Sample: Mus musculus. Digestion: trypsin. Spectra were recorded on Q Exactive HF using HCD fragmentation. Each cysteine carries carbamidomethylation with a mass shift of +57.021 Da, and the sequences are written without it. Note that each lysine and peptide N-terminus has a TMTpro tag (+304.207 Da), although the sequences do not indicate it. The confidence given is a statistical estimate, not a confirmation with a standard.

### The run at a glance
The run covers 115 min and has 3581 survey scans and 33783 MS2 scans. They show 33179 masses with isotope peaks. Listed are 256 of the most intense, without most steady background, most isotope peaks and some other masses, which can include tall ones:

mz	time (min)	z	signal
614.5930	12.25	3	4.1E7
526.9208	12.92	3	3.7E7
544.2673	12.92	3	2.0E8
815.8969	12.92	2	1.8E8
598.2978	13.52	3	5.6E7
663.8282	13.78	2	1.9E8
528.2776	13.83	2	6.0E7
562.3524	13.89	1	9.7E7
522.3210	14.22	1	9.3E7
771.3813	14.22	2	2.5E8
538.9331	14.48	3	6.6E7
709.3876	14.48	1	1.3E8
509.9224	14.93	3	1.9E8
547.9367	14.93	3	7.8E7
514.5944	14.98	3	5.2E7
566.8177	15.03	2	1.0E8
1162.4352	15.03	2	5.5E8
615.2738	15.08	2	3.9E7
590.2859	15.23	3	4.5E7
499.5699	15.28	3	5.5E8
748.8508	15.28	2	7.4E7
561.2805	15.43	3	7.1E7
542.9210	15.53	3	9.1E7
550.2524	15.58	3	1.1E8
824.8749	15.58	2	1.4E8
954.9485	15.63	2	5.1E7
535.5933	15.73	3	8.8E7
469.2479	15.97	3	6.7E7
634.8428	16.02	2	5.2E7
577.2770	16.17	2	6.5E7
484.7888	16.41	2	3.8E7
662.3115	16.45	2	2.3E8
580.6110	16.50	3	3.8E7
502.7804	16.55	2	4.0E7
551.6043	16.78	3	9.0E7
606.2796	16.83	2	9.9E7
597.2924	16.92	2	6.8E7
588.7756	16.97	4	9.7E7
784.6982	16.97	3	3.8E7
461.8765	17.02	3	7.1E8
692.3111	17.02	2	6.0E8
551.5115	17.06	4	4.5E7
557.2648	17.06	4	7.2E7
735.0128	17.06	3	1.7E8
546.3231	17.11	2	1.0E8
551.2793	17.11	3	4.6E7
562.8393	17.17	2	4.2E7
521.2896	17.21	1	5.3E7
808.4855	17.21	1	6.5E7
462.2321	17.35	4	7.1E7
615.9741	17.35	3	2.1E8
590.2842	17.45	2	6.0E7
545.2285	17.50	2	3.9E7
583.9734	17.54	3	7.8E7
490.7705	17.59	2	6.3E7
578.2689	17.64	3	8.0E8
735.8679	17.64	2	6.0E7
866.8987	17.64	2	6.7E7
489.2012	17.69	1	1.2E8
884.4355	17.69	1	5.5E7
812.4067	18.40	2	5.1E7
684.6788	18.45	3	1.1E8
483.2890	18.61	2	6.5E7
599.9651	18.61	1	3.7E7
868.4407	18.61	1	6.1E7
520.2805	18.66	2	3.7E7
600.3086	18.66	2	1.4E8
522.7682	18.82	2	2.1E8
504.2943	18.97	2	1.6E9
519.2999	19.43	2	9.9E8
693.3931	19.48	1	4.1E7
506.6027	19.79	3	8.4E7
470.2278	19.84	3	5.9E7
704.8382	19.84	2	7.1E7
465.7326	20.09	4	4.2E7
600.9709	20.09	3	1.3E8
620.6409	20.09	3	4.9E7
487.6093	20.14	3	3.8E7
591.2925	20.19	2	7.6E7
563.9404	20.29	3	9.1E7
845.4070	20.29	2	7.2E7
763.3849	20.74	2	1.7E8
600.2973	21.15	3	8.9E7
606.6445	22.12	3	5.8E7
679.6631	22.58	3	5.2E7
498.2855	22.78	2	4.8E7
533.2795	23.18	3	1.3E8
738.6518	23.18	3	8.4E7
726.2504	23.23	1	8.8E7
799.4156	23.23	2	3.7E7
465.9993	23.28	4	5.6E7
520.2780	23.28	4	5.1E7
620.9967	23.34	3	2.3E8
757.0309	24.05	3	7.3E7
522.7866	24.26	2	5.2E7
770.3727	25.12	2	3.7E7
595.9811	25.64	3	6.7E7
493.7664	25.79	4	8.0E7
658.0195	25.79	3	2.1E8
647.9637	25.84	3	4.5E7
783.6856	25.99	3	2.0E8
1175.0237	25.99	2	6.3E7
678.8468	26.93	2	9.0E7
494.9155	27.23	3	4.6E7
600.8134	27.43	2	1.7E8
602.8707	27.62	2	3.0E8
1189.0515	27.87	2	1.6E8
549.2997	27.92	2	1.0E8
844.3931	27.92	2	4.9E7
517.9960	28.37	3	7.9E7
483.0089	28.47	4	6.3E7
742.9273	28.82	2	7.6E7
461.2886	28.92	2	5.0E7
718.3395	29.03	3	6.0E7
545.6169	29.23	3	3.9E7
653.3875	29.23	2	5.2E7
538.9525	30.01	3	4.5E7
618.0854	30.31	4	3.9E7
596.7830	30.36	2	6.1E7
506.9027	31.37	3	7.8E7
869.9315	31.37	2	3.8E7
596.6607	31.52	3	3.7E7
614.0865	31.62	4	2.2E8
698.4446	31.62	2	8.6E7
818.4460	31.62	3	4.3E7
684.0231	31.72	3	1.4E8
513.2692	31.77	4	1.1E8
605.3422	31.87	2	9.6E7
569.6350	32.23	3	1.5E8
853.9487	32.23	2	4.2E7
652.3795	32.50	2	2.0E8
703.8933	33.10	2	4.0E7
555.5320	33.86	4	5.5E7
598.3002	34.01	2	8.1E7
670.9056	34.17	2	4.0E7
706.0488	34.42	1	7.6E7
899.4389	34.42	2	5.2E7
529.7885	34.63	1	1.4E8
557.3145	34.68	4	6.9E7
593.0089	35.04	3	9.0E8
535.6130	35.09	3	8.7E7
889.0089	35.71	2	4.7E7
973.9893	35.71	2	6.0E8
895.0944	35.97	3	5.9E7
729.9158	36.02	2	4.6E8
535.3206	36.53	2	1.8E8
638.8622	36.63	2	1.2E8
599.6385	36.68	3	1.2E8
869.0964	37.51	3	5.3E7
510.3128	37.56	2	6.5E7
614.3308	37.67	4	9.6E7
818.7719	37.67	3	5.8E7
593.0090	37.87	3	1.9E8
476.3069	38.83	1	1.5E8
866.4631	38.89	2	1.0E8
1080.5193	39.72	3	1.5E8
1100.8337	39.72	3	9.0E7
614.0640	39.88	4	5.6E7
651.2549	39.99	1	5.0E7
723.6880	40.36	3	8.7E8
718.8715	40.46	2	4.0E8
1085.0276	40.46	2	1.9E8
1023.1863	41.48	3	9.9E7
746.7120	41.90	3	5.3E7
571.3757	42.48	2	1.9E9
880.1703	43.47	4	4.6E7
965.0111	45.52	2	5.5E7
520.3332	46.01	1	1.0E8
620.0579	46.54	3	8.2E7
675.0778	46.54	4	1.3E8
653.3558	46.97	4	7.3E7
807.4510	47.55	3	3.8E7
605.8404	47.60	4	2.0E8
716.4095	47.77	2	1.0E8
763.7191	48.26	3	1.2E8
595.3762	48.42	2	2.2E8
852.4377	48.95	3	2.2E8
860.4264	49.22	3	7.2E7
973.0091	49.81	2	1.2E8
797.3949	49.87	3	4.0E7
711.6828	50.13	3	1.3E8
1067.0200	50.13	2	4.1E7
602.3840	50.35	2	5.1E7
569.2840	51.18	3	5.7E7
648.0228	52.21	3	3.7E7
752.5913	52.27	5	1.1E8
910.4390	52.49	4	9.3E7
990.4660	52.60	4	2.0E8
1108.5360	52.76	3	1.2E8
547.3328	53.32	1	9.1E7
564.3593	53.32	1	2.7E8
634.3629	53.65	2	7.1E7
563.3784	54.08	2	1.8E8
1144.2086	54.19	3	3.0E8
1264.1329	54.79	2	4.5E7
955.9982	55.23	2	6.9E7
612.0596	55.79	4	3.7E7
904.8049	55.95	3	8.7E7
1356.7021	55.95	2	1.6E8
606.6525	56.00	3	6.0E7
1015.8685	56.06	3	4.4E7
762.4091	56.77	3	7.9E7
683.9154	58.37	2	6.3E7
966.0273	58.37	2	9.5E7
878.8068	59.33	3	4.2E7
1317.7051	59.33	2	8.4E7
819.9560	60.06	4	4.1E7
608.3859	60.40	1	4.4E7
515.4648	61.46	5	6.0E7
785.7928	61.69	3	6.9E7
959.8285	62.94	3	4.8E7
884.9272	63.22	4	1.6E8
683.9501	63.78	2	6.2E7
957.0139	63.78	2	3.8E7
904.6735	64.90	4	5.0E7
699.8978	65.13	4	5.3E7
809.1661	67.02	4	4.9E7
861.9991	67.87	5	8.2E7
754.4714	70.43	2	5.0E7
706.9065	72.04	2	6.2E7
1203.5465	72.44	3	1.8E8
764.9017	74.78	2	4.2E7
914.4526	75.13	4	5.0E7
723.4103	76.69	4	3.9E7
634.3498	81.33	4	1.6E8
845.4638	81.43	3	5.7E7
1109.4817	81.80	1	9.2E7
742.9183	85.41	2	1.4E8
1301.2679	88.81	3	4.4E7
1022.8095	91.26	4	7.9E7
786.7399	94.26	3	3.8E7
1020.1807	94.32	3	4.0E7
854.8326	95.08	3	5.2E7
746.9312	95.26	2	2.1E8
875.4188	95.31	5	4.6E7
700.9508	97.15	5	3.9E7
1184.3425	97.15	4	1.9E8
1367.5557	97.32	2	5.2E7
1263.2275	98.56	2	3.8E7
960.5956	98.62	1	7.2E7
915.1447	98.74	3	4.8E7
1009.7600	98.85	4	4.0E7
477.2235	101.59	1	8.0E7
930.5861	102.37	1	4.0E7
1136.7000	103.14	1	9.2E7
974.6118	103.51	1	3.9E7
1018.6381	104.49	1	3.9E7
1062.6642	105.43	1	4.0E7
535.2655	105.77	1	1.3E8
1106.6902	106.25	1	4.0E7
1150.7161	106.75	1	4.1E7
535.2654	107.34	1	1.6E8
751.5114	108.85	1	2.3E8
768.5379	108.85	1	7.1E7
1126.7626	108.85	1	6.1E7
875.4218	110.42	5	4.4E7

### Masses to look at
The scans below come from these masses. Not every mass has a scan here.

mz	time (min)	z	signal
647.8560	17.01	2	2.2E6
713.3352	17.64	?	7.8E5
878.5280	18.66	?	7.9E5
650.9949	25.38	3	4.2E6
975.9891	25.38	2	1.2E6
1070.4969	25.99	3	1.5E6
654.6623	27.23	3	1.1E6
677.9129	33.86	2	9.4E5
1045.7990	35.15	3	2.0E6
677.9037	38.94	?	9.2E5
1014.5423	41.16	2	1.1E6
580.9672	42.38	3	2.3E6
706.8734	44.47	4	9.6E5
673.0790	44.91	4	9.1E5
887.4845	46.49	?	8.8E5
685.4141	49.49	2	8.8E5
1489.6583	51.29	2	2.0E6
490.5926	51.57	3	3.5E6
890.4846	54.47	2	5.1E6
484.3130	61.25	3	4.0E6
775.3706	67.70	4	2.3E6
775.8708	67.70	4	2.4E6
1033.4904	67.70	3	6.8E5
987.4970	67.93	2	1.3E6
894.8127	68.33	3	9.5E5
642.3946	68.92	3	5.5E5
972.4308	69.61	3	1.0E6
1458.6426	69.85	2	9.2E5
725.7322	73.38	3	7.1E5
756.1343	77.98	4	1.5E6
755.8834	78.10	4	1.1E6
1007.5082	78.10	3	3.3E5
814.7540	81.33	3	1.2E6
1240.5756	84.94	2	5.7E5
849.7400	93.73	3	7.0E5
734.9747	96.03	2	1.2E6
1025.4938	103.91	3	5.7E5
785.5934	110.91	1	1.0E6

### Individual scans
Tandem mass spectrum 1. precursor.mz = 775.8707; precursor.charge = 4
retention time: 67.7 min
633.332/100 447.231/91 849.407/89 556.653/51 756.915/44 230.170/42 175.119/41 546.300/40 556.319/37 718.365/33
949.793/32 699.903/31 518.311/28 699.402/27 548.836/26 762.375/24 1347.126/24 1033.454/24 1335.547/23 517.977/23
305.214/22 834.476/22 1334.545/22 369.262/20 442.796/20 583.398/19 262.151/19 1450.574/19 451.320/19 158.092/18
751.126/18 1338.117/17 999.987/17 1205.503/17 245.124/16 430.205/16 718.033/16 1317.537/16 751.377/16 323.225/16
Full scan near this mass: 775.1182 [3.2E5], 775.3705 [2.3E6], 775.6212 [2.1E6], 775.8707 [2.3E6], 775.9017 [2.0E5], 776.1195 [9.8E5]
Fragment matches:
y1 +R	175.119
y2 +S	262.151
y4 +GQ	447.231
y5 +V	546.300
y6 +S	633.332
y7 +E	762.375
y8 +S	849.407
b1²⁺ +K	369.262
b2²⁺ +F	442.796
b4²⁺ +PD	548.836
b8³⁺	517.977
b9³⁺ +D	556.319
y1-NH3	158.092
y2-NH3	245.124
y4-NH3	430.205
y10-H3PO4	1033.454
y12-H3PO4	1205.503
y13-H3PO4	1334.545
cleaved tag	305.214
b8³⁺+i	518.311
b9³⁺+i	556.653
y13-H3PO4+i	1335.547
Ranking:
1. KFPDRLADDEGDS[Phospho]DSESVGQSR with an M+2 precursor (high)

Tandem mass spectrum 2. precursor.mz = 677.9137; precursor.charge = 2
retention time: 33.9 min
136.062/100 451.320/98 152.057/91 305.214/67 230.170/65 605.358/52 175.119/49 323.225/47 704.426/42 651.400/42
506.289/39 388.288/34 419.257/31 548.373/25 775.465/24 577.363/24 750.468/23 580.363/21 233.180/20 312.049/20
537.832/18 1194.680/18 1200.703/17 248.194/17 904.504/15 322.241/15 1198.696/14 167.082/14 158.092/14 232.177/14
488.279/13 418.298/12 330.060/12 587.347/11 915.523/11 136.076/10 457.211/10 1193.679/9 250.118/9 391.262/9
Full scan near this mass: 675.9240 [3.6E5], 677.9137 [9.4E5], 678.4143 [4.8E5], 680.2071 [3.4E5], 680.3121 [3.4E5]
Fragment matches:
y1 +K	451.320
y2 +E	580.363
y3 +A	651.400
y4 +V	750.468
b1 +N	419.257
b2 +S	506.289
b3 +V	605.358
b4 +V	704.426
b5 +A	775.465
b6 +E	904.504
b2-H2O	488.279
b3-H2O	587.347
a1	391.262
a3	577.363
cleaved tag	305.214
Ranking:
1. NSVVAEK (high)

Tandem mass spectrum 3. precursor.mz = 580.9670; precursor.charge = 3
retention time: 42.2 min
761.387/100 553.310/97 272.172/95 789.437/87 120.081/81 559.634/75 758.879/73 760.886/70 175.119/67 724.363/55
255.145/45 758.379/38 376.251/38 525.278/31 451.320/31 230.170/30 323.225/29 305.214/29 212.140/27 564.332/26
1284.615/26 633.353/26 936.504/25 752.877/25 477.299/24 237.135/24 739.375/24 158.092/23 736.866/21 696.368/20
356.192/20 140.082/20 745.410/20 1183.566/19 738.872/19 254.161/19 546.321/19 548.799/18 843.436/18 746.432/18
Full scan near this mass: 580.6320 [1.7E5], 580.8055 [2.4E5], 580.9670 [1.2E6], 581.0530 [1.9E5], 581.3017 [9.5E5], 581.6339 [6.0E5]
Fragment matches:
y1 +R	175.119
y2 +P	272.172
b1 +A	376.251
b2 +T	477.299
b3 +S	564.332
b4 +C	724.363
y1-NH3	158.092
y2-H2O	254.161
y2-NH3	255.145
y3-NH3	356.192
y5-CH4SO	553.310
b3-H2O	546.321
a4	696.368
prec-CH4SO³⁺	559.634
imm. F	120.081
cleaved tag	305.214
Ranking:
1. ATSCFPRPM[Oxidation]TPR (high)

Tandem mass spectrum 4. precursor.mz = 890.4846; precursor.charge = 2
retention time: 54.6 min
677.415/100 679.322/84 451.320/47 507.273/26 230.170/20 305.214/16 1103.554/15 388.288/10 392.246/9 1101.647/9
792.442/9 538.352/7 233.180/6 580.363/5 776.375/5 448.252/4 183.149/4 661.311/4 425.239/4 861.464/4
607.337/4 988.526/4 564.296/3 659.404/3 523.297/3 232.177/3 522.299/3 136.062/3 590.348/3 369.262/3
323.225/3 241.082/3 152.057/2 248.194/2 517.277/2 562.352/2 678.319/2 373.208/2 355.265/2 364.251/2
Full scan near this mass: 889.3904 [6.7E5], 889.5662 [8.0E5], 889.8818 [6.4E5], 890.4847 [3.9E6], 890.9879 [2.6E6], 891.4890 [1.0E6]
Fragment matches:
y1 +K	451.320
y2 +E	580.363
y3 +P	677.415
y4 +D	792.442
y7 +PIV	1101.647
b1 +S	392.246
b2 +D	507.273
b3 +G	564.296
b4 +D	679.322
b5 +P	776.375
b7 +IV	988.526
b8 +D	1103.554
y2-H2O	562.352
y3-H2O	659.404
b4-H2O	661.311
a1	364.251
int DPIV	425.239
cleaved tag	305.214
Ranking:
1. SDGDPIVDPEK (high)

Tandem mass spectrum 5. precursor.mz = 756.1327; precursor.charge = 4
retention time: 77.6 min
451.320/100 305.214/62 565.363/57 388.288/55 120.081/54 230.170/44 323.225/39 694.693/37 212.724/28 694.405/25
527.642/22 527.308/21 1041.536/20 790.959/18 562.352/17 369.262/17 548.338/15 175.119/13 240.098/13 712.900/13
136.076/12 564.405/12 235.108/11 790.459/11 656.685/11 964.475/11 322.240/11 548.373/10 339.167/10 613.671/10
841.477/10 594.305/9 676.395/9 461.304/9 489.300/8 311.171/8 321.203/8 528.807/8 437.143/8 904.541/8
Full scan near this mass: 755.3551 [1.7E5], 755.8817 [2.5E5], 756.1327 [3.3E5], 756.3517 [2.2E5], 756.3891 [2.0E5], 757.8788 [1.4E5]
Fragment matches:
y1 +K	451.320
y2 +N	565.363
y3 +E	694.405
y4 +F	841.477
b1²⁺ +K	369.262
y2-NH3	548.338
y3-H2O	676.395
b8-H3PO4²⁺	790.459
b12-H3PO4²⁺	1041.536
imm. F	120.081
imm. Y	136.076
cleaved tag	305.214
b8-H3PO4²⁺+i	790.959
Ranking:
1. KPYRIES[Phospho]DEEEDFENK with an M+1 precursor (fairly high)

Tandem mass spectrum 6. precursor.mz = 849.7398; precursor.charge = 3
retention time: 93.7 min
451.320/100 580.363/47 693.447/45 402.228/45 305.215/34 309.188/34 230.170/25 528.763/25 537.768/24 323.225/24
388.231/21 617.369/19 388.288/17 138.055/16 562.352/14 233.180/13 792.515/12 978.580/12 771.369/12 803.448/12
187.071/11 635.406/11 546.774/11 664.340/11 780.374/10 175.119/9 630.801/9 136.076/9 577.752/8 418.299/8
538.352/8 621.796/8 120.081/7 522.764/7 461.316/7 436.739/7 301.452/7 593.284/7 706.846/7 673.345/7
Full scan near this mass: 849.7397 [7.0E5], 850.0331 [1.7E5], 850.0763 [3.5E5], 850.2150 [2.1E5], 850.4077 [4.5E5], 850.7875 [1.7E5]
Fragment matches:
y1 +K	451.320
y2 +E	580.363
y3 +L	693.447
y4 +V	792.515
y6 +GE	978.580
y11²⁺	780.374
b1 +R	461.316
y2-H2O	562.352
y11-H2O²⁺	771.369
b3-H3PO4	617.369
b3-H3PO4²⁺	309.188
b4-H3PO4	803.448
b4-H3PO4²⁺	402.228
int EG	187.071
cleaved tag	305.215
Ranking:
1. RSS[Phospho]WSS[Phospho]DEGIGEVLEK (low)
2. RSS[Phospho]WS[Phospho]SDEGIGEVLEK (very low)
3. RS[Phospho]SWSS[Phospho]DEGIGEVLEK (very low)
4. RS[Phospho]SWS[Phospho]SDEGIGEVLEK (very low)

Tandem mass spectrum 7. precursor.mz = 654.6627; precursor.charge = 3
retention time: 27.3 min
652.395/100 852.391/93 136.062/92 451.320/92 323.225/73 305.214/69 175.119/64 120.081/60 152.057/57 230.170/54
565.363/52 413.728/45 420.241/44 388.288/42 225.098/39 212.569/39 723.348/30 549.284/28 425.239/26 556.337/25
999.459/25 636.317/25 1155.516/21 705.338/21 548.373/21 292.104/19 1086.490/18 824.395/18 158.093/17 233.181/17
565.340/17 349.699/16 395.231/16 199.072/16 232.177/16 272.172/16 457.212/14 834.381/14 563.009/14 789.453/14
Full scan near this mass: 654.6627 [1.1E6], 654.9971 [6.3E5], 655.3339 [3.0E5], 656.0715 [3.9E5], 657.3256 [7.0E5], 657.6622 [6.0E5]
Fragment matches:
y1 +K	451.320
y2 +N	565.363
y3 +S	652.395
y4 +H	789.453
y4²⁺	395.231
b1 +D	420.241
b2 +E	549.284
b3 +S	636.317
b4 +S	723.348
b5 +E	852.391
b6 +F	999.459
b7 +S	1086.490
b4-H2O	705.338
b5-H2O	834.381
b8-H2O	1155.516
a5	824.395
int SH	225.098
imm. F	120.081
cleaved tag	305.214
Ranking:
1. DESSEFSSHSNK (high)

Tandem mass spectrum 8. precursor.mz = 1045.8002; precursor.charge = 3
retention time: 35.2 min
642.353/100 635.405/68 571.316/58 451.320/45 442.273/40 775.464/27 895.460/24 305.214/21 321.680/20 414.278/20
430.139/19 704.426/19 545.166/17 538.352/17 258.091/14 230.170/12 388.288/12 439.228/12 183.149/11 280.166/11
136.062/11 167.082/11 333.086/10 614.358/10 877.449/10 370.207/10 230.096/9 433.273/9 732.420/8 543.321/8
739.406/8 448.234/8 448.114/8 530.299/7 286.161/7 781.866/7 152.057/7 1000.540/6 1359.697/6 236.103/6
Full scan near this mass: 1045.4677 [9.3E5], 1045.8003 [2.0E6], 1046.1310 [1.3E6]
Fragment matches:
y1 +K	451.320
y2 +S	538.352
y3 +P	635.405
b1 +H	442.273
b2 +E	571.316
b2²⁺	286.161
b3 +A	642.353
b3²⁺	321.680
b4 +P	739.406
b4²⁺	370.207
y4-H3PO4	704.426
y5-H3PO4	775.464
b6-H3PO4	895.460
b6-H3PO4²⁺	448.234
a1	414.278
a2	543.321
a3	614.358
int PC-CO	230.096
int PC	258.091
int CGD	333.086
int PCGD	430.139
int CGDD	448.114
int PCGDD	545.166
cleaved tag	305.214
Ranking:
1. HEAPSS[Phospho]PLSGQPCGDDQNAS[Phospho]PSK with an M+1 precursor (medium)
2. HEAPS[Phospho]SPLSGQPCGDDQNAS[Phospho]PSK with an M+1 precursor (very low)

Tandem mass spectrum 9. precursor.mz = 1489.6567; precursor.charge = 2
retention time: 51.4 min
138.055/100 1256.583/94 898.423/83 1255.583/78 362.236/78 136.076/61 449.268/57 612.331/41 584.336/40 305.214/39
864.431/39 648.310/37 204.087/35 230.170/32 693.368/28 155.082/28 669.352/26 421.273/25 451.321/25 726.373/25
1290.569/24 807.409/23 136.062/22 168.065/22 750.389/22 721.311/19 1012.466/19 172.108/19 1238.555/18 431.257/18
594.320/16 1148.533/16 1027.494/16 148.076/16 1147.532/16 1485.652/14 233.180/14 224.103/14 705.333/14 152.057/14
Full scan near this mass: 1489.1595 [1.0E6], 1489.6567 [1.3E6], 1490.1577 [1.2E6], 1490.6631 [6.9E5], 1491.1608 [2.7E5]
Fragment matches:
b1 +G	362.236
b2 +S	449.268
b3 +Y	612.331
b4 +G	669.352
b5 +G	726.373
b7 +GD	898.423
b9 +GG	1012.466
y13-H2O	1238.555
b2-H2O	431.257
b3-H2O	594.320
a2	421.273
a3	584.336
int GP	155.082
imm. Y	136.076
cleaved tag	305.214
Ranking:
1. GSYGGGDGGYNGFGGDGGNYGGGPGYSSR[Dimethyl] (very low)

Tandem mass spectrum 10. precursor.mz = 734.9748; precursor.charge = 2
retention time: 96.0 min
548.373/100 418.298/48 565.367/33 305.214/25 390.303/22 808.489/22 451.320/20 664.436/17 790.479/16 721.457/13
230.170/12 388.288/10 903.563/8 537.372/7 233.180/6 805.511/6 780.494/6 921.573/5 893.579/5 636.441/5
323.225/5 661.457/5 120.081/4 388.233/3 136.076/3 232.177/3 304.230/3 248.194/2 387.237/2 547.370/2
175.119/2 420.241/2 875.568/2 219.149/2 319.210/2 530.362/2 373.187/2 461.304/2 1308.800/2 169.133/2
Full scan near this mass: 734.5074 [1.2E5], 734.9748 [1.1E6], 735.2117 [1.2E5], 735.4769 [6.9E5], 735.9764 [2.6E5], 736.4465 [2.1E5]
Fragment matches:
y1 +K	451.320
y2 +P	548.373
y3 +I	661.457
y5 +GS	805.511
b1 +L	418.298
b2 +F	565.367
b3 +V	664.436
b4 +G	721.457
b5 +S	808.489
b6 +I	921.573
y2-H2O	530.362
b5-H2O	790.479
b6-H2O	903.563
a1	390.303
a2	537.372
a3	636.441
a5	780.494
a6	893.579
imm. F	120.081
cleaved tag	305.214
Ranking:
1. LFVGSIPK (high)

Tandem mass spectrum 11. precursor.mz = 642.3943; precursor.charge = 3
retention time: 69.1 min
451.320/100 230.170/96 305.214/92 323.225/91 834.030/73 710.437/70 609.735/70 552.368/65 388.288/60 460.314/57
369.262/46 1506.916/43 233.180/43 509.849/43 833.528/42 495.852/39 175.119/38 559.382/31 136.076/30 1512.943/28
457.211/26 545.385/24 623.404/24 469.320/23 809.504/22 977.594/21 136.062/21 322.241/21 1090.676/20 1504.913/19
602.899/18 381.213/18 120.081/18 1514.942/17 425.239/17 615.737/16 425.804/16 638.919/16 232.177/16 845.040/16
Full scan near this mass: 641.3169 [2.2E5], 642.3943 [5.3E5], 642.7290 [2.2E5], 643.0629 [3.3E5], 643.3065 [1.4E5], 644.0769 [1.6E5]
Fragment matches:
y1 +K	451.320
y2 +T	552.368
y3 +A	623.404
y4 +S	710.437
y5 +V	809.504
b1²⁺ +K	369.262
b2²⁺ +I	425.804
y7-H3PO4	977.594
y8-H3PO4	1090.676
b3-H3PO4²⁺	460.314
b4-H3PO4²⁺	509.849
b5-H3PO4²⁺	559.382
b6-H3PO4²⁺	602.899
prec-H3PO4³⁺	609.735
cleaved tag	305.214
Ranking:
1. KIS[Phospho]VVSATK (high)

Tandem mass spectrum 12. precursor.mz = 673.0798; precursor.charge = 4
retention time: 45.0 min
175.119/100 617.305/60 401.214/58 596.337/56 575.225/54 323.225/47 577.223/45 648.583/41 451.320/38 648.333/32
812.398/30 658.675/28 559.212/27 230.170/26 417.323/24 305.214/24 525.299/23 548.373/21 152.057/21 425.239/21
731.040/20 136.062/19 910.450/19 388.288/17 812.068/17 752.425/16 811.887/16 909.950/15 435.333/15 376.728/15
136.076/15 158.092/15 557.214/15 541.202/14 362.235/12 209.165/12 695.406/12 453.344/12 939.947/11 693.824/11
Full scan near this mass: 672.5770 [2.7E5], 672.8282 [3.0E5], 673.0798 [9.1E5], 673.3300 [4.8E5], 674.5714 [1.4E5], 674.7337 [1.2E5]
Fragment matches:
y1 +R	175.119
y3 +PE	401.214
b1 +G	362.235
b2 +Y	525.299
b3 +A	596.337
b4 +V	695.406
b5 +G	752.425
b16³⁺	658.675
y1-NH3	158.092
y5-H3PO4	617.305
y12-H3PO4²⁺	693.824
prec-H3PO4⁴⁺	648.333
imm. Y	136.076
cleaved tag	305.214
prec-H3PO4⁴⁺+i	648.583
Ranking:
1. GYAVGAQPRPSANREDFS[Phospho]PER with an M+1 precursor (fairly high)

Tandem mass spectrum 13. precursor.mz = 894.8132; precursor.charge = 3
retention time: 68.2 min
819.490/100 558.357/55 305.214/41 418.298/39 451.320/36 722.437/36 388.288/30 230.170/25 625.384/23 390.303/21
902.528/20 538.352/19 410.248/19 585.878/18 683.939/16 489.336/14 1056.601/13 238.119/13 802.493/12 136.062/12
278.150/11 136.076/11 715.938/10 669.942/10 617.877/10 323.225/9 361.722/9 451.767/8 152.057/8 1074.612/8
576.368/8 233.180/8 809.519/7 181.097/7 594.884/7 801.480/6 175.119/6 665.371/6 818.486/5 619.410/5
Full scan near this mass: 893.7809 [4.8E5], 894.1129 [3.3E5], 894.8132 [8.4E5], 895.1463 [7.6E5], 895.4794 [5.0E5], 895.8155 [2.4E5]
Fragment matches:
y1 +K	451.320
y2 +S	538.352
y3 +S	625.384
y4 +P	722.437
y4²⁺	361.722
y5 +P	819.490
y5²⁺	410.248
b1 +L	418.298
b2 +A	489.336
y5-H2O	801.480
y6-H3PO4	902.528
y6-H3PO4²⁺	451.767
y8-H3PO4	1056.601
b3-H3PO4	558.357
b6-H3PO4²⁺	617.877
b8-H3PO4²⁺	715.938
a1	390.303
cleaved tag	305.214
Ranking:
1. LAS[Phospho]PM[Oxidation]KPVPGT[Phospho]PPSSK (high)

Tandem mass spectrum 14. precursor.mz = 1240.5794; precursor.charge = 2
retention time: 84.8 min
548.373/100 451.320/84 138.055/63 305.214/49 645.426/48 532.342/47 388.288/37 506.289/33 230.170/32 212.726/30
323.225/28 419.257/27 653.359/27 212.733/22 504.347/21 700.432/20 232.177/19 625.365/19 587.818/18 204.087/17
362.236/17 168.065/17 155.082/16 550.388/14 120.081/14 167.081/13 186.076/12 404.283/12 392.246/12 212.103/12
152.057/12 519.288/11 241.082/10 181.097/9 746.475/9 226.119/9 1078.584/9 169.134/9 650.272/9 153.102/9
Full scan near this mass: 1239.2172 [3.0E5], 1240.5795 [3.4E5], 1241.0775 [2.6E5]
Fragment matches:
y1 +K	451.320
y2 +P	548.373
b1 +G	362.236
b2 +G	419.257
b3 +L	532.342
b4 +L	645.426
b5 +T	746.475
a3	504.347
imm. F	120.081
cleaved tag	305.214
Ranking:
1. GGLLTS[Phospho]EEDSGFSTS[Phospho]PK (low)
2. GGLLTSEEDS[Phospho]GFSTS[Phospho]PK (very low)
3. GGLLTSEEDSGFS[Phospho]TS[Phospho]PK (very low)

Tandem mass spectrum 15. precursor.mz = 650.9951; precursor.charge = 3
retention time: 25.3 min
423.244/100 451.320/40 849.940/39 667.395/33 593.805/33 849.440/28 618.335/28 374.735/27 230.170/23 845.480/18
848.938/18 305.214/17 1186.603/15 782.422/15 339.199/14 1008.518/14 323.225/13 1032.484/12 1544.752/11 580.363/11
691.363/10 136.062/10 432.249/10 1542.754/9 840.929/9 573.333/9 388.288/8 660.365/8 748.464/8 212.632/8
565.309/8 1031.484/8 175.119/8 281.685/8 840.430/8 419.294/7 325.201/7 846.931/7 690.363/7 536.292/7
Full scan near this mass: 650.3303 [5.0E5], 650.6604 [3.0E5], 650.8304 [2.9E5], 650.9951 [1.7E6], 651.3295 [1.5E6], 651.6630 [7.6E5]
Fragment matches:
y1 +K	451.320
y2 +E	580.363
y3 +S	667.395
y4 +D	782.422
y6 +PE	1008.518
b3²⁺ +RES	339.199
b2-NH3	573.333
b3-NH3	660.365
b5-H3PO4	845.480
b5-H3PO4²⁺	423.244
b7-H3PO4²⁺	536.292
b8-H3PO4	1186.603
b8-H3PO4²⁺	593.805
prec-H3PO4³⁺	618.335
cleaved tag	305.214
Ranking:
1. RESVS[Phospho]PEDSEK (high)

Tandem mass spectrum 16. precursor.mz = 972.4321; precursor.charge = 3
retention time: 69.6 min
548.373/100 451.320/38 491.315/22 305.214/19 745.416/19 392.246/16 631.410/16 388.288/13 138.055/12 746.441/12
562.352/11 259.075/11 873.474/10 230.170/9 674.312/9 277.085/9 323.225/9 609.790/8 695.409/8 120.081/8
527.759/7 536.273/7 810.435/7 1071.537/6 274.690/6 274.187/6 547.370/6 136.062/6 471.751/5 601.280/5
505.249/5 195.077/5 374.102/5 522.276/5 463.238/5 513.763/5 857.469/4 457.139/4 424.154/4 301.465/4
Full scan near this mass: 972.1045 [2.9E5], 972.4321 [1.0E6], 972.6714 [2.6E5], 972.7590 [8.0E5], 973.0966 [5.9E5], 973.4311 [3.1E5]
Fragment matches:
y1 +K	451.320
y2 +P	548.373
y2²⁺	274.690
y3 +M[Oxidation]	695.409
y4 +D	810.435
b1 +S	392.246
b2 +V	491.315
b3 +A	562.352
y3-CH4SO	631.410
y4-CH4SO	746.441
b5-H3PO4	745.416
b6-H3PO4	873.474
int MEY	424.154
cleaved tag	305.214
Ranking:
1. SVAS[Phospho]NQS[Phospho]EMEYSSLQDM[Oxidation]PK (very low)
2. SVAS[Phospho]NQSEMEYSS[Phospho]LQDM[Oxidation]PK (very low)
3. SVAS[Phospho]NQSEMEYS[Phospho]SLQDM[Oxidation]PK (very low)
4. SVAS[Phospho]NQSEMEY[Phospho]SSLQDM[Oxidation]PK (very low)

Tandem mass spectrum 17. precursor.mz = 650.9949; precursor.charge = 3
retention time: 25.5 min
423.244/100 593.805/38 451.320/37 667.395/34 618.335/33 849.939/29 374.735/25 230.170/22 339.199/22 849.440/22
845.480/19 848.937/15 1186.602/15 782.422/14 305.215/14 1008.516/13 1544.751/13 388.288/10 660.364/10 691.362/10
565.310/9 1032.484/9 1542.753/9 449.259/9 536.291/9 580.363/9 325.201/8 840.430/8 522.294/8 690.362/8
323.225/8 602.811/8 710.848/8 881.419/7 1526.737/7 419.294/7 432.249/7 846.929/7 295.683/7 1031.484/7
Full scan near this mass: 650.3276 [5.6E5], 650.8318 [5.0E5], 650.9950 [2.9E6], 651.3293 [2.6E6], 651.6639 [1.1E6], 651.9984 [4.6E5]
The same precursor as scan 15 and at about the same time. Recurring here: that scan's b3²⁺, y1, y2, y3, y4 and y6.
Fragment matches:
y1 +K	451.320
y2 +E	580.363
y3 +S	667.395
y4 +D	782.422
y6 +PE	1008.516
b2²⁺ +RE	295.683
b3²⁺ +S	339.199
b3-NH3	660.364
b5-H3PO4	845.480
b5-H3PO4²⁺	423.244
b7-H3PO4²⁺	536.291
b8-H3PO4	1186.602
b8-H3PO4²⁺	593.805
prec-H3PO4³⁺	618.335
cleaved tag	305.215
Ranking:
1. RESVS[Phospho]PEDSEK (high)

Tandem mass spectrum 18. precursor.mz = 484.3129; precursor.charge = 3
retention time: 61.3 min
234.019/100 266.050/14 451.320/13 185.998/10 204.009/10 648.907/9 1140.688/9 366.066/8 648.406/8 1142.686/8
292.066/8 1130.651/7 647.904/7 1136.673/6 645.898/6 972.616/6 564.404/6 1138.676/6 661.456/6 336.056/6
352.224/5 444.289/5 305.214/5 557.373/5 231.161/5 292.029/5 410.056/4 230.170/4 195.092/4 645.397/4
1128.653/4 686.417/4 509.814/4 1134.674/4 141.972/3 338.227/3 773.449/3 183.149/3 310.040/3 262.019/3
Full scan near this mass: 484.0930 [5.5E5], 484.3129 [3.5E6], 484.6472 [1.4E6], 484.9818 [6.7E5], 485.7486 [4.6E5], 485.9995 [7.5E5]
Fragment matches:
y1 +K	451.320
y2 +L	564.404
y3 +P	661.456
b1²⁺ +R	231.161
b3²⁺ +IE	352.224
b2-NH3	557.373
b3-NH3	686.417
b4-NH3	773.449
cleaved tag	305.214
Ranking:
1. RIESPLK (high)

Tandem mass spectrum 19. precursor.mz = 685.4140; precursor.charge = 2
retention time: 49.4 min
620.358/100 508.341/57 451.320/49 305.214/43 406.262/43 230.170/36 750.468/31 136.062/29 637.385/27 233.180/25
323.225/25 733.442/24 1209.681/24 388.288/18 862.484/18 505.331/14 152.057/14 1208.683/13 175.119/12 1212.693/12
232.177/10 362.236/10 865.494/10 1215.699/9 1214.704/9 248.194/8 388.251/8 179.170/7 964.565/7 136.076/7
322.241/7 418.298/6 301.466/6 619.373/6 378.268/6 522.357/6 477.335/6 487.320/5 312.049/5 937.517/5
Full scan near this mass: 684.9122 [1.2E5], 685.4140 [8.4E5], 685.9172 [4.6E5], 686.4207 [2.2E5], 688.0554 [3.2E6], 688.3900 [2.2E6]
Fragment matches:
y1 +K	451.320
y2 +G	508.341
y3 +E	637.385
y4 +I	750.468
y5 +D	865.494
y6 +V	964.565
b1 +T	406.262
b2 +V	505.331
b3 +D	620.358
b4 +I	733.442
b5 +E	862.484
y3-H2O	619.373
b2-H2O	487.320
a1	378.268
a2	477.335
cleaved tag	305.214
Ranking:
1. TVDIEGK (high)

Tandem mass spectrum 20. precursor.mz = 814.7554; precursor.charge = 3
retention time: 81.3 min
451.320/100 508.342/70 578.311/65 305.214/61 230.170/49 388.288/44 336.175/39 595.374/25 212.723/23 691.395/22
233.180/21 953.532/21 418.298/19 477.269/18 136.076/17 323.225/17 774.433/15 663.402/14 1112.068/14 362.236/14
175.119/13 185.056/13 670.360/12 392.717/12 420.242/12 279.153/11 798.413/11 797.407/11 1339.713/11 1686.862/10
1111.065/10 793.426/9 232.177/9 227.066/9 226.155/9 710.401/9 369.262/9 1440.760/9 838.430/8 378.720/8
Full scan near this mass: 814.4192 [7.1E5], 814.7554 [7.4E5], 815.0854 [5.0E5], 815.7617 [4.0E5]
Fragment matches:
y1 +K	451.320
y4 +CWR	953.532
y4²⁺	477.269
y8	1339.713
y8²⁺	670.360
y9 +T	1440.760
b1 +G	362.236
b3 +TD	578.311
b4 +I	691.395
b5 +M[Oxidation]	838.430
y11-CH4SO	1686.862
b5-CH4SO	774.433
a4	663.402
imm. Y	136.076
cleaved tag	305.214
Ranking:
1. GTDIM[Oxidation]YTGTLDCWRK with an M+1 precursor (high)

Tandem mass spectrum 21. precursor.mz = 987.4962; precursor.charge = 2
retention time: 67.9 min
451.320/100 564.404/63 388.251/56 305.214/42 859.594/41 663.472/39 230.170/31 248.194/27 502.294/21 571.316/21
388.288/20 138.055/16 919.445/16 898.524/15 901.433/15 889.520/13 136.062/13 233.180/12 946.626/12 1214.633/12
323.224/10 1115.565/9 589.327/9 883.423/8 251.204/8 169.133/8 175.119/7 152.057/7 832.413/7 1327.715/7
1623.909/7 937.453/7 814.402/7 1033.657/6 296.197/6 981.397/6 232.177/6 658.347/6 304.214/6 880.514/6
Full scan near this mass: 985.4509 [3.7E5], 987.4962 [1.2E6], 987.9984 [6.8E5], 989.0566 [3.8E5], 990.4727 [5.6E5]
Fragment matches:
y1 +K	451.320
y2 +L	564.404
y3 +V	663.472
y5 +PV	859.594
y6 +S	946.626
y7 +S	1033.657
b2-H3PO4	502.294
b3-H3PO4	589.327
int PVV	296.197
cleaved tag	305.214
Ranking:
1. T[Phospho]NSSS[Phospho]SSPVVLK (low)
2. T[Phospho]NSS[Phospho]SSSPVVLK (low)

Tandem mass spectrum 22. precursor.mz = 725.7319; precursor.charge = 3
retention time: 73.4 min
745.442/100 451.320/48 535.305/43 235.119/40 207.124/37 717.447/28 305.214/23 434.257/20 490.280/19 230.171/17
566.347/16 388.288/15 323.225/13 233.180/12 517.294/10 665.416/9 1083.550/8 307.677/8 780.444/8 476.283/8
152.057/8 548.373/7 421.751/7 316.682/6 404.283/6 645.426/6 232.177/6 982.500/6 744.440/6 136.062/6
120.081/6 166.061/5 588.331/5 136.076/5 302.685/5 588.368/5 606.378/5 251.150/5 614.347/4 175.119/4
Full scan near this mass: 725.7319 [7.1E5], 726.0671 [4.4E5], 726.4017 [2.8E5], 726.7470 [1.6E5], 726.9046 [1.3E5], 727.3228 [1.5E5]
Fragment matches:
y1 +K	451.320
y2 +D	566.347
y3 +V	665.416
y4 +D	780.444
y6 +SD	982.500
y7 +T	1083.550
b1 +E	434.257
b2 +T	535.305
b4 +PL	745.442
b6²⁺ +PH	490.280
b2-H2O	517.294
b3-H2O	614.347
a4	717.447
int PH-CO	207.124
int PH	235.119
int HL	251.150
cleaved tag	305.214
Ranking:
1. ETPLPHLTSDDVDK (high)

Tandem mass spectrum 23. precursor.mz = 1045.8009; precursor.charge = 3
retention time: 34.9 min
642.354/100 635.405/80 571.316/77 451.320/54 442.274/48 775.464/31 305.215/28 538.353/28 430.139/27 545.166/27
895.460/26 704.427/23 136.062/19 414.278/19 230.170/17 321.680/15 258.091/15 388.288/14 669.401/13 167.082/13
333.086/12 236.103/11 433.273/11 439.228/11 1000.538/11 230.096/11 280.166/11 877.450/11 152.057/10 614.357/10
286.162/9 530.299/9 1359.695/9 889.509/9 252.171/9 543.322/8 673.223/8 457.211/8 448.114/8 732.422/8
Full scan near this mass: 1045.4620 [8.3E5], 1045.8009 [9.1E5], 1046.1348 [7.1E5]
Fragment matches:
y1 +K	451.320
y2 +S	538.353
y3 +P	635.405
b1 +H	442.274
b2 +E	571.316
b2²⁺	286.162
b3 +A	642.354
b3²⁺	321.680
y4-H3PO4	704.427
y5-H3PO4	775.464
y6-H3PO4	889.509
b6-H3PO4	895.460
a1	414.278
a2	543.322
a3	614.357
int PC-CO	230.096
int PC	258.091
int CGD	333.086
int PCGD	430.139
int CGDD	448.114
int PCGDD	545.166
int PCGDDQ	673.223
cleaved tag	305.215
Ranking:
1. HEAPSS[Phospho]PLSGQPCGDDQNAS[Phospho]PSK with an M+1 precursor (medium)
2. HEAPS[Phospho]SPLSGQPCGDDQNAS[Phospho]PSK with an M+1 precursor (very low)
3. HEAPSSPLS[Phospho]GQPCGDDQNAS[Phospho]PSK with an M+1 precursor (very low)

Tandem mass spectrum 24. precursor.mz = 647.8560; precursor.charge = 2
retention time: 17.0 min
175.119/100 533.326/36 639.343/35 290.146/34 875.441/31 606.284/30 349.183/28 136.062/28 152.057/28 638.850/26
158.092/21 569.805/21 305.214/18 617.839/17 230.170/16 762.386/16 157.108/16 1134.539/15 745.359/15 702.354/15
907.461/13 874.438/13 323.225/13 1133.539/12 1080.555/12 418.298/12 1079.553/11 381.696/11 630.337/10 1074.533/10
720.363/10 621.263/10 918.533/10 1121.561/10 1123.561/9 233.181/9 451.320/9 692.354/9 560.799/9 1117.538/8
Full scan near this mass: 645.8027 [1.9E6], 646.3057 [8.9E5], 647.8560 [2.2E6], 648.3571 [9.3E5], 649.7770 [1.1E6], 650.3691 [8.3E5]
Fragment matches:
y1 +R	175.119
y3 +SS	349.183
y5 +QE	606.284
y6 +R	762.386
y6²⁺	381.696
b1 +I	418.298
b2 +D	533.326
b7²⁺	560.799
y1-H2O	157.108
y1-NH3	158.092
y6-NH3	745.359
prec-H2O²⁺	638.850
prec-NH3²⁺	639.343
cleaved tag	305.214
Ranking:
1. IDRQESSR (fairly high)

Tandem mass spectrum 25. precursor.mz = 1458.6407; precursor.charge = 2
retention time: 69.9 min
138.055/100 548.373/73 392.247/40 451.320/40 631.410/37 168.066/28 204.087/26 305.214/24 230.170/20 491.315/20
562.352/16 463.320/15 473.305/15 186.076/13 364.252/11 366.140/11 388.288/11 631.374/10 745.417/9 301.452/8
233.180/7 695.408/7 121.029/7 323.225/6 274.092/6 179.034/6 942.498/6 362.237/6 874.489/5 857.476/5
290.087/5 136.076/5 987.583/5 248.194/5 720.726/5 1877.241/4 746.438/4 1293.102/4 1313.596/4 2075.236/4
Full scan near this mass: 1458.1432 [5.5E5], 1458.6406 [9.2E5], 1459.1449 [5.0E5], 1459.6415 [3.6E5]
Fragment matches:
y1 +K	451.320
y2 +P	548.373
y3 +M[Oxidation]	695.408
b1 +S	392.247
b2 +V	491.315
b3 +A	562.352
y3-CH4SO	631.410
y4-CH4SO	746.438
y5-CH4SO	874.489
y6-CH4SO	987.583
b2-H2O	473.305
b4-H3PO4	631.374
b5-H3PO4	745.417
a1	364.252
a2	463.320
imm. Y	136.076
cleaved tag	305.214
Ranking:
1. SVAS[Phospho]NQSEMEYSS[Phospho]LQDM[Oxidation]PK with an M+1 precursor (very low)
2. SVAS[Phospho]NQSEMEYS[Phospho]SLQDM[Oxidation]PK with an M+1 precursor (very low)
3. SVAS[Phospho]NQS[Phospho]EMEYSSLQDM[Oxidation]PK with an M+1 precursor (very low)
4. SVASNQS[Phospho]EMEYSS[Phospho]LQDM[Oxidation]PK with an M+1 precursor (very low)

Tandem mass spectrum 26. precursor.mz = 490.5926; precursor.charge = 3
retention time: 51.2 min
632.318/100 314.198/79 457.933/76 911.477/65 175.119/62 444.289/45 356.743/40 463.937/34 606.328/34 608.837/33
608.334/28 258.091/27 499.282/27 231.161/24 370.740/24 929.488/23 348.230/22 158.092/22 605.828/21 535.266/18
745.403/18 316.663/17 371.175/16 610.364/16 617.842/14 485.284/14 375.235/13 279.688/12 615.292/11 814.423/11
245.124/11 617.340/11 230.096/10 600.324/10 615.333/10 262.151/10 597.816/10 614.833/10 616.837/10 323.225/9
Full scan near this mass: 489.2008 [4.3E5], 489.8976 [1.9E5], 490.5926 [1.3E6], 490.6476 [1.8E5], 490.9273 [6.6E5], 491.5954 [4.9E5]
Fragment matches:
y1 +R	175.119
y2 +S	262.151
y3 +I	375.235
y4 +C	535.266
y5 +P	632.318
y5²⁺	316.663
y6 +L	745.403
b1²⁺ +R	231.161
b2²⁺ +P	279.688
y1-NH3	158.092
y2-NH3	245.124
y5-NH3	615.292
y7-H3PO4	814.423
y8-H3PO4	911.477
b3-H3PO4²⁺	314.198
b4-H3PO4²⁺	370.740
b6-H3PO4²⁺	499.282
prec-H3PO4³⁺	457.933
int PC-CO	230.096
int PC	258.091
int LPC	371.175
Ranking:
1. RPS[Phospho]LPCISR (high)

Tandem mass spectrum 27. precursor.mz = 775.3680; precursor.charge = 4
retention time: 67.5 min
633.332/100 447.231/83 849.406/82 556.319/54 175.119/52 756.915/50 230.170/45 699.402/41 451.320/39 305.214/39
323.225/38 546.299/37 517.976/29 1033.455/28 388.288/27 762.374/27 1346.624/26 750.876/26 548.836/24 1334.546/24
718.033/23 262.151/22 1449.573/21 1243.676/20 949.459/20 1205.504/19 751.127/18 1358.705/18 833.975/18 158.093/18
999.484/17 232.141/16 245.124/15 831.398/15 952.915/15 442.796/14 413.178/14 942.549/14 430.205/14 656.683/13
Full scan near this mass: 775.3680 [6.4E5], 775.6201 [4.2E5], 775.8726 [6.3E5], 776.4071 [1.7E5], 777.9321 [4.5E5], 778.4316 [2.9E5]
Fragment matches:
y1 +R	175.119
y2 +S	262.151
y4 +GQ	447.231
y5 +V	546.299
y6 +S	633.332
y7 +E	762.374
y8 +S	849.406
b2²⁺ +KF	442.796
b4²⁺ +PD	548.836
b8³⁺	517.976
b9²⁺ +D	833.975
b9³⁺	556.319
b12³⁺ +EGD	656.683
y1-NH3	158.093
y2-NH3	245.124
y4-NH3	430.205
y8-H2O	831.398
y10-H3PO4	1033.455
y12-H3PO4	1205.504
y13-H3PO4	1334.546
y14-H3PO4	1449.573
y18-H3PO4²⁺	952.915
b19-NH3²⁺	1346.624
prec-H3PO4⁴⁺	750.876
cleaved tag	305.214
prec-H3PO4⁴⁺+i	751.127
Ranking:
1. KFPDRLADDEGDS[Phospho]DSESVGQSR (fairly high)
2. KFPDRLADDEGDSDS[Phospho]ESVGQSR (very low)

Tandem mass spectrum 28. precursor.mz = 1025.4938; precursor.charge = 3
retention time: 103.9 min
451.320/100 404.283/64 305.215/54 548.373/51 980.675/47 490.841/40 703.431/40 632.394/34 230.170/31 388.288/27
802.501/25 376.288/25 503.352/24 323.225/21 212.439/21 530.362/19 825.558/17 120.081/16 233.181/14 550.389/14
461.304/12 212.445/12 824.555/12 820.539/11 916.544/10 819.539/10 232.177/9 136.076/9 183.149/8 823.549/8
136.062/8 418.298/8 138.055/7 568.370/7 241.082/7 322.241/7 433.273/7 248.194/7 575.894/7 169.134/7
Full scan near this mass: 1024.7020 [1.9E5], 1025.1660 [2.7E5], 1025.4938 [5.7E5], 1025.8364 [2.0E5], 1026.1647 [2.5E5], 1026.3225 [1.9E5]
Fragment matches: no assignments
Ranking: none found

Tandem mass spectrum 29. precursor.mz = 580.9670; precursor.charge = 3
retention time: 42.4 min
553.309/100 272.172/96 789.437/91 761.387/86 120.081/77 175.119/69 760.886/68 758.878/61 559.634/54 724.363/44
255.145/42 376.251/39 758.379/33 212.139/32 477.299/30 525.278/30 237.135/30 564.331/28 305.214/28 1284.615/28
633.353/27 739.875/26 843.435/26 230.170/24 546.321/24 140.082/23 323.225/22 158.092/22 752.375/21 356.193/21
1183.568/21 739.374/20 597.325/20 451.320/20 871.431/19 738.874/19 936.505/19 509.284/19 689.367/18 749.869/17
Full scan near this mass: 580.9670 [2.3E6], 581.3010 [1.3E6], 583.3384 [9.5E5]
The same precursor as scan 3 and at about the same time. Shared peaks include that scan's b1, b2, b3, b4, y1 and y2.
Fragment matches:
y1 +R	175.119
y2 +P	272.172
b1 +A	376.251
b2 +T	477.299
b3 +S	564.331
b4 +C	724.363
b5 +F	871.431
y1-NH3	158.092
y2-NH3	255.145
y3-NH3	356.193
y5-CH4SO	553.309
b3-H2O	546.321
a5	843.435
prec-CH4SO³⁺	559.634
imm. F	120.081
cleaved tag	305.214
Ranking:
1. ATSCFPRPM[Oxidation]TPR (high)

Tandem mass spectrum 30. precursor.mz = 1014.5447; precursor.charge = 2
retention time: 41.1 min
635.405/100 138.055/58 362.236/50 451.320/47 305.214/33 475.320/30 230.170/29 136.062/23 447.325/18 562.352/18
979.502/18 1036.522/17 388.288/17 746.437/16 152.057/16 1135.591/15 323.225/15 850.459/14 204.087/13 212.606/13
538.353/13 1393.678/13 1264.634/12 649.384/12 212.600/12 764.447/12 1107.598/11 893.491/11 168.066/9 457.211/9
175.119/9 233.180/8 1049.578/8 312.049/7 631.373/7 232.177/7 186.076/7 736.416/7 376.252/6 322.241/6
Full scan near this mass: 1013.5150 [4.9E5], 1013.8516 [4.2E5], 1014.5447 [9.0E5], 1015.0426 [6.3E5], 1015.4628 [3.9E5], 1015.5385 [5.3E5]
Fragment matches:
y1 +K	451.320
y2 +S	538.353
y3 +P	635.405
y4 +E	764.447
y5 +E	893.491
y7 +GV	1049.578
b1 +G	362.236
b2 +I	475.320
b3 +S	562.352
b4 +S	649.384
b5 +S	736.416
b6 +N	850.459
b7 +E	979.502
b8 +G	1036.522
b9 +V	1135.591
b10 +E	1264.634
b11 +E	1393.678
y4-H2O	746.437
b4-H2O	631.373
a2	447.325
a9	1107.598
cleaved tag	305.214
Ranking:
1. GISSSNEGVEEPSK (high)

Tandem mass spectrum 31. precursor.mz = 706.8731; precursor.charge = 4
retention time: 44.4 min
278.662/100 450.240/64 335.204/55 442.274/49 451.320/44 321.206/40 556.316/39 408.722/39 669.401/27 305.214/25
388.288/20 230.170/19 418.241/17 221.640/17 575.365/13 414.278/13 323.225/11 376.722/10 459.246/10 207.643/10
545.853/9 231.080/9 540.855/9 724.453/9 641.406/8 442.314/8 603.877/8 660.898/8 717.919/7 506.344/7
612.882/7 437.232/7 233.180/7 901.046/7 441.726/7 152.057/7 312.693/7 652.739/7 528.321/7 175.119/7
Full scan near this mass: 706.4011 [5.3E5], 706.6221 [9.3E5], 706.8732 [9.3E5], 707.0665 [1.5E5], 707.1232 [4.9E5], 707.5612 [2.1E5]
Fragment matches:
y1 +K	451.320
y2²⁺ +K	442.314
y3²⁺ +Q	506.344
b1 +H	442.274
b1²⁺	221.640
b2 +N	556.316
b2²⁺	278.662
b3 +L	669.401
b3²⁺	335.204
b4²⁺ +M[Oxidation]	408.722
b5²⁺ +T	459.246
y4-H3PO4²⁺	540.855
y6-H3PO4²⁺	612.882
b5-H2O²⁺	450.240
a1	414.278
a2	528.321
a3	641.406
cleaved tag	305.214
Ranking:
1. HNLM[Oxidation]TVEQNNGSS[Phospho]QKK with an M+1 precursor (medium)
2. HNLM[Oxidation]TVEQNNGS[Phospho]SQKK with an M+1 precursor (very low)
3. HNLM[Oxidation]T[Phospho]VEQNNGSSQKK with an M+1 precursor (very low)

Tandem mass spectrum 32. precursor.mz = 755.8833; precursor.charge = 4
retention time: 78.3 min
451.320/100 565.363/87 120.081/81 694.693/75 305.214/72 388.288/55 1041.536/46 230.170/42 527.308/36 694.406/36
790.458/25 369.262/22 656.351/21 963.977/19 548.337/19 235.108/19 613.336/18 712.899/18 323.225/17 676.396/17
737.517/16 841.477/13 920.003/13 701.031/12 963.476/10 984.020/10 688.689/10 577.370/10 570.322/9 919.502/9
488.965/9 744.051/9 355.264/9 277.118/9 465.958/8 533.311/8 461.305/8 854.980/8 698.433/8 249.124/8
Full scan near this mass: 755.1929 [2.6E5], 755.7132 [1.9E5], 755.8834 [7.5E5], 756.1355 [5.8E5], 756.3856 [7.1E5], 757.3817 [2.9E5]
Fragment matches:
y1 +K	451.320
y2 +N	565.363
y3 +E	694.406
y4 +F	841.477
b1 +K	737.517
b1²⁺	369.262
b4²⁺ +PYR	577.370
b6²⁺ +IE	698.433
b6³⁺	465.958
y2-NH3	548.337
y3-H2O	676.396
b8-H3PO4²⁺	790.458
b9-H3PO4²⁺	854.980
b10-H3PO4²⁺	919.502
b11-H3PO4²⁺	984.020
b12-H3PO4²⁺	1041.536
int FE-CO	249.124
int FE	277.118
imm. F	120.081
cleaved tag	305.214
b10-H3PO4²⁺+i	920.003
Ranking:
1. KPYRIES[Phospho]DEEEDFENK (high)

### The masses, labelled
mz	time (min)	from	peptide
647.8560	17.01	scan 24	IDRQESSR
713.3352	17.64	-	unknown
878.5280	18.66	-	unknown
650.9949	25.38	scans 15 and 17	RESVS[Phospho]PEDSEK
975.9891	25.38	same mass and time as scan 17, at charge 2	RESVS[Phospho]PEDSEK
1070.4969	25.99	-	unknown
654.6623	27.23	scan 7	DESSEFSSHSNK
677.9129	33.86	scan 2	NSVVAEK
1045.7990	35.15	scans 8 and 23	HEAPSS[Phospho]PLSGQPCGDDQNAS[Phospho]PSK with an M+1 precursor (site uncertain)
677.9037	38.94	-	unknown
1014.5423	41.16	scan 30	GISSSNEGVEEPSK
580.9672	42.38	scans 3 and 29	ATSCFPRPM[Oxidation]TPR
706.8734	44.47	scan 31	HNLM[Oxidation]TVEQNNGSS[Phospho]QKK with an M+1 precursor (site uncertain)
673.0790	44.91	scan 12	GYAVGAQPRPSANREDFS[Phospho]PER with an M+1 precursor
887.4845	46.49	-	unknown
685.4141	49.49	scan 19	TVDIEGK
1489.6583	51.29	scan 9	GSYGGGDGGYNGFGGDGGNYGGGPGYSSR[Dimethyl] (only a guess)
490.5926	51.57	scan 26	RPS[Phospho]LPCISR
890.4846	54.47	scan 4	SDGDPIVDPEK
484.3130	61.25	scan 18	RIESPLK
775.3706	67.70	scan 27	KFPDRLADDEGDS[Phospho]DSESVGQSR (site uncertain)
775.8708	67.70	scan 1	KFPDRLADDEGDS[Phospho]DSESVGQSR with an M+2 precursor
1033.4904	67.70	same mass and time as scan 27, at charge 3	KFPDRLADDEGDS[Phospho]DSESVGQSR (site uncertain)
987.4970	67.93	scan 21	T[Phospho]NSSS[Phospho]SSPVVLK (site uncertain)
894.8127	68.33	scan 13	LAS[Phospho]PM[Oxidation]KPVPGT[Phospho]PPSSK
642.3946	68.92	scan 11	KIS[Phospho]VVSATK
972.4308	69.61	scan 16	SVAS[Phospho]NQS[Phospho]EMEYSSLQDM[Oxidation]PK (site uncertain)
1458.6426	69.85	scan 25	SVAS[Phospho]NQSEMEYSS[Phospho]LQDM[Oxidation]PK with an M+1 precursor (only a guess)
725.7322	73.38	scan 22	ETPLPHLTSDDVDK
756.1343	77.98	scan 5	KPYRIES[Phospho]DEEEDFENK with an M+1 precursor
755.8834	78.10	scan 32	KPYRIES[Phospho]DEEEDFENK
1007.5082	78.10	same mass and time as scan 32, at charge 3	KPYRIES[Phospho]DEEEDFENK
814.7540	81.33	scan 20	GTDIM[Oxidation]YTGTLDCWRK with an M+1 precursor
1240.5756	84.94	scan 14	GGLLTS[Phospho]EEDSGFSTS[Phospho]PK (only a guess)
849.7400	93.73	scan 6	RSS[Phospho]WSS[Phospho]DEGIGEVLEK (site uncertain)
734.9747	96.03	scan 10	LFVGSIPK
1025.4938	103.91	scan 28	unknown
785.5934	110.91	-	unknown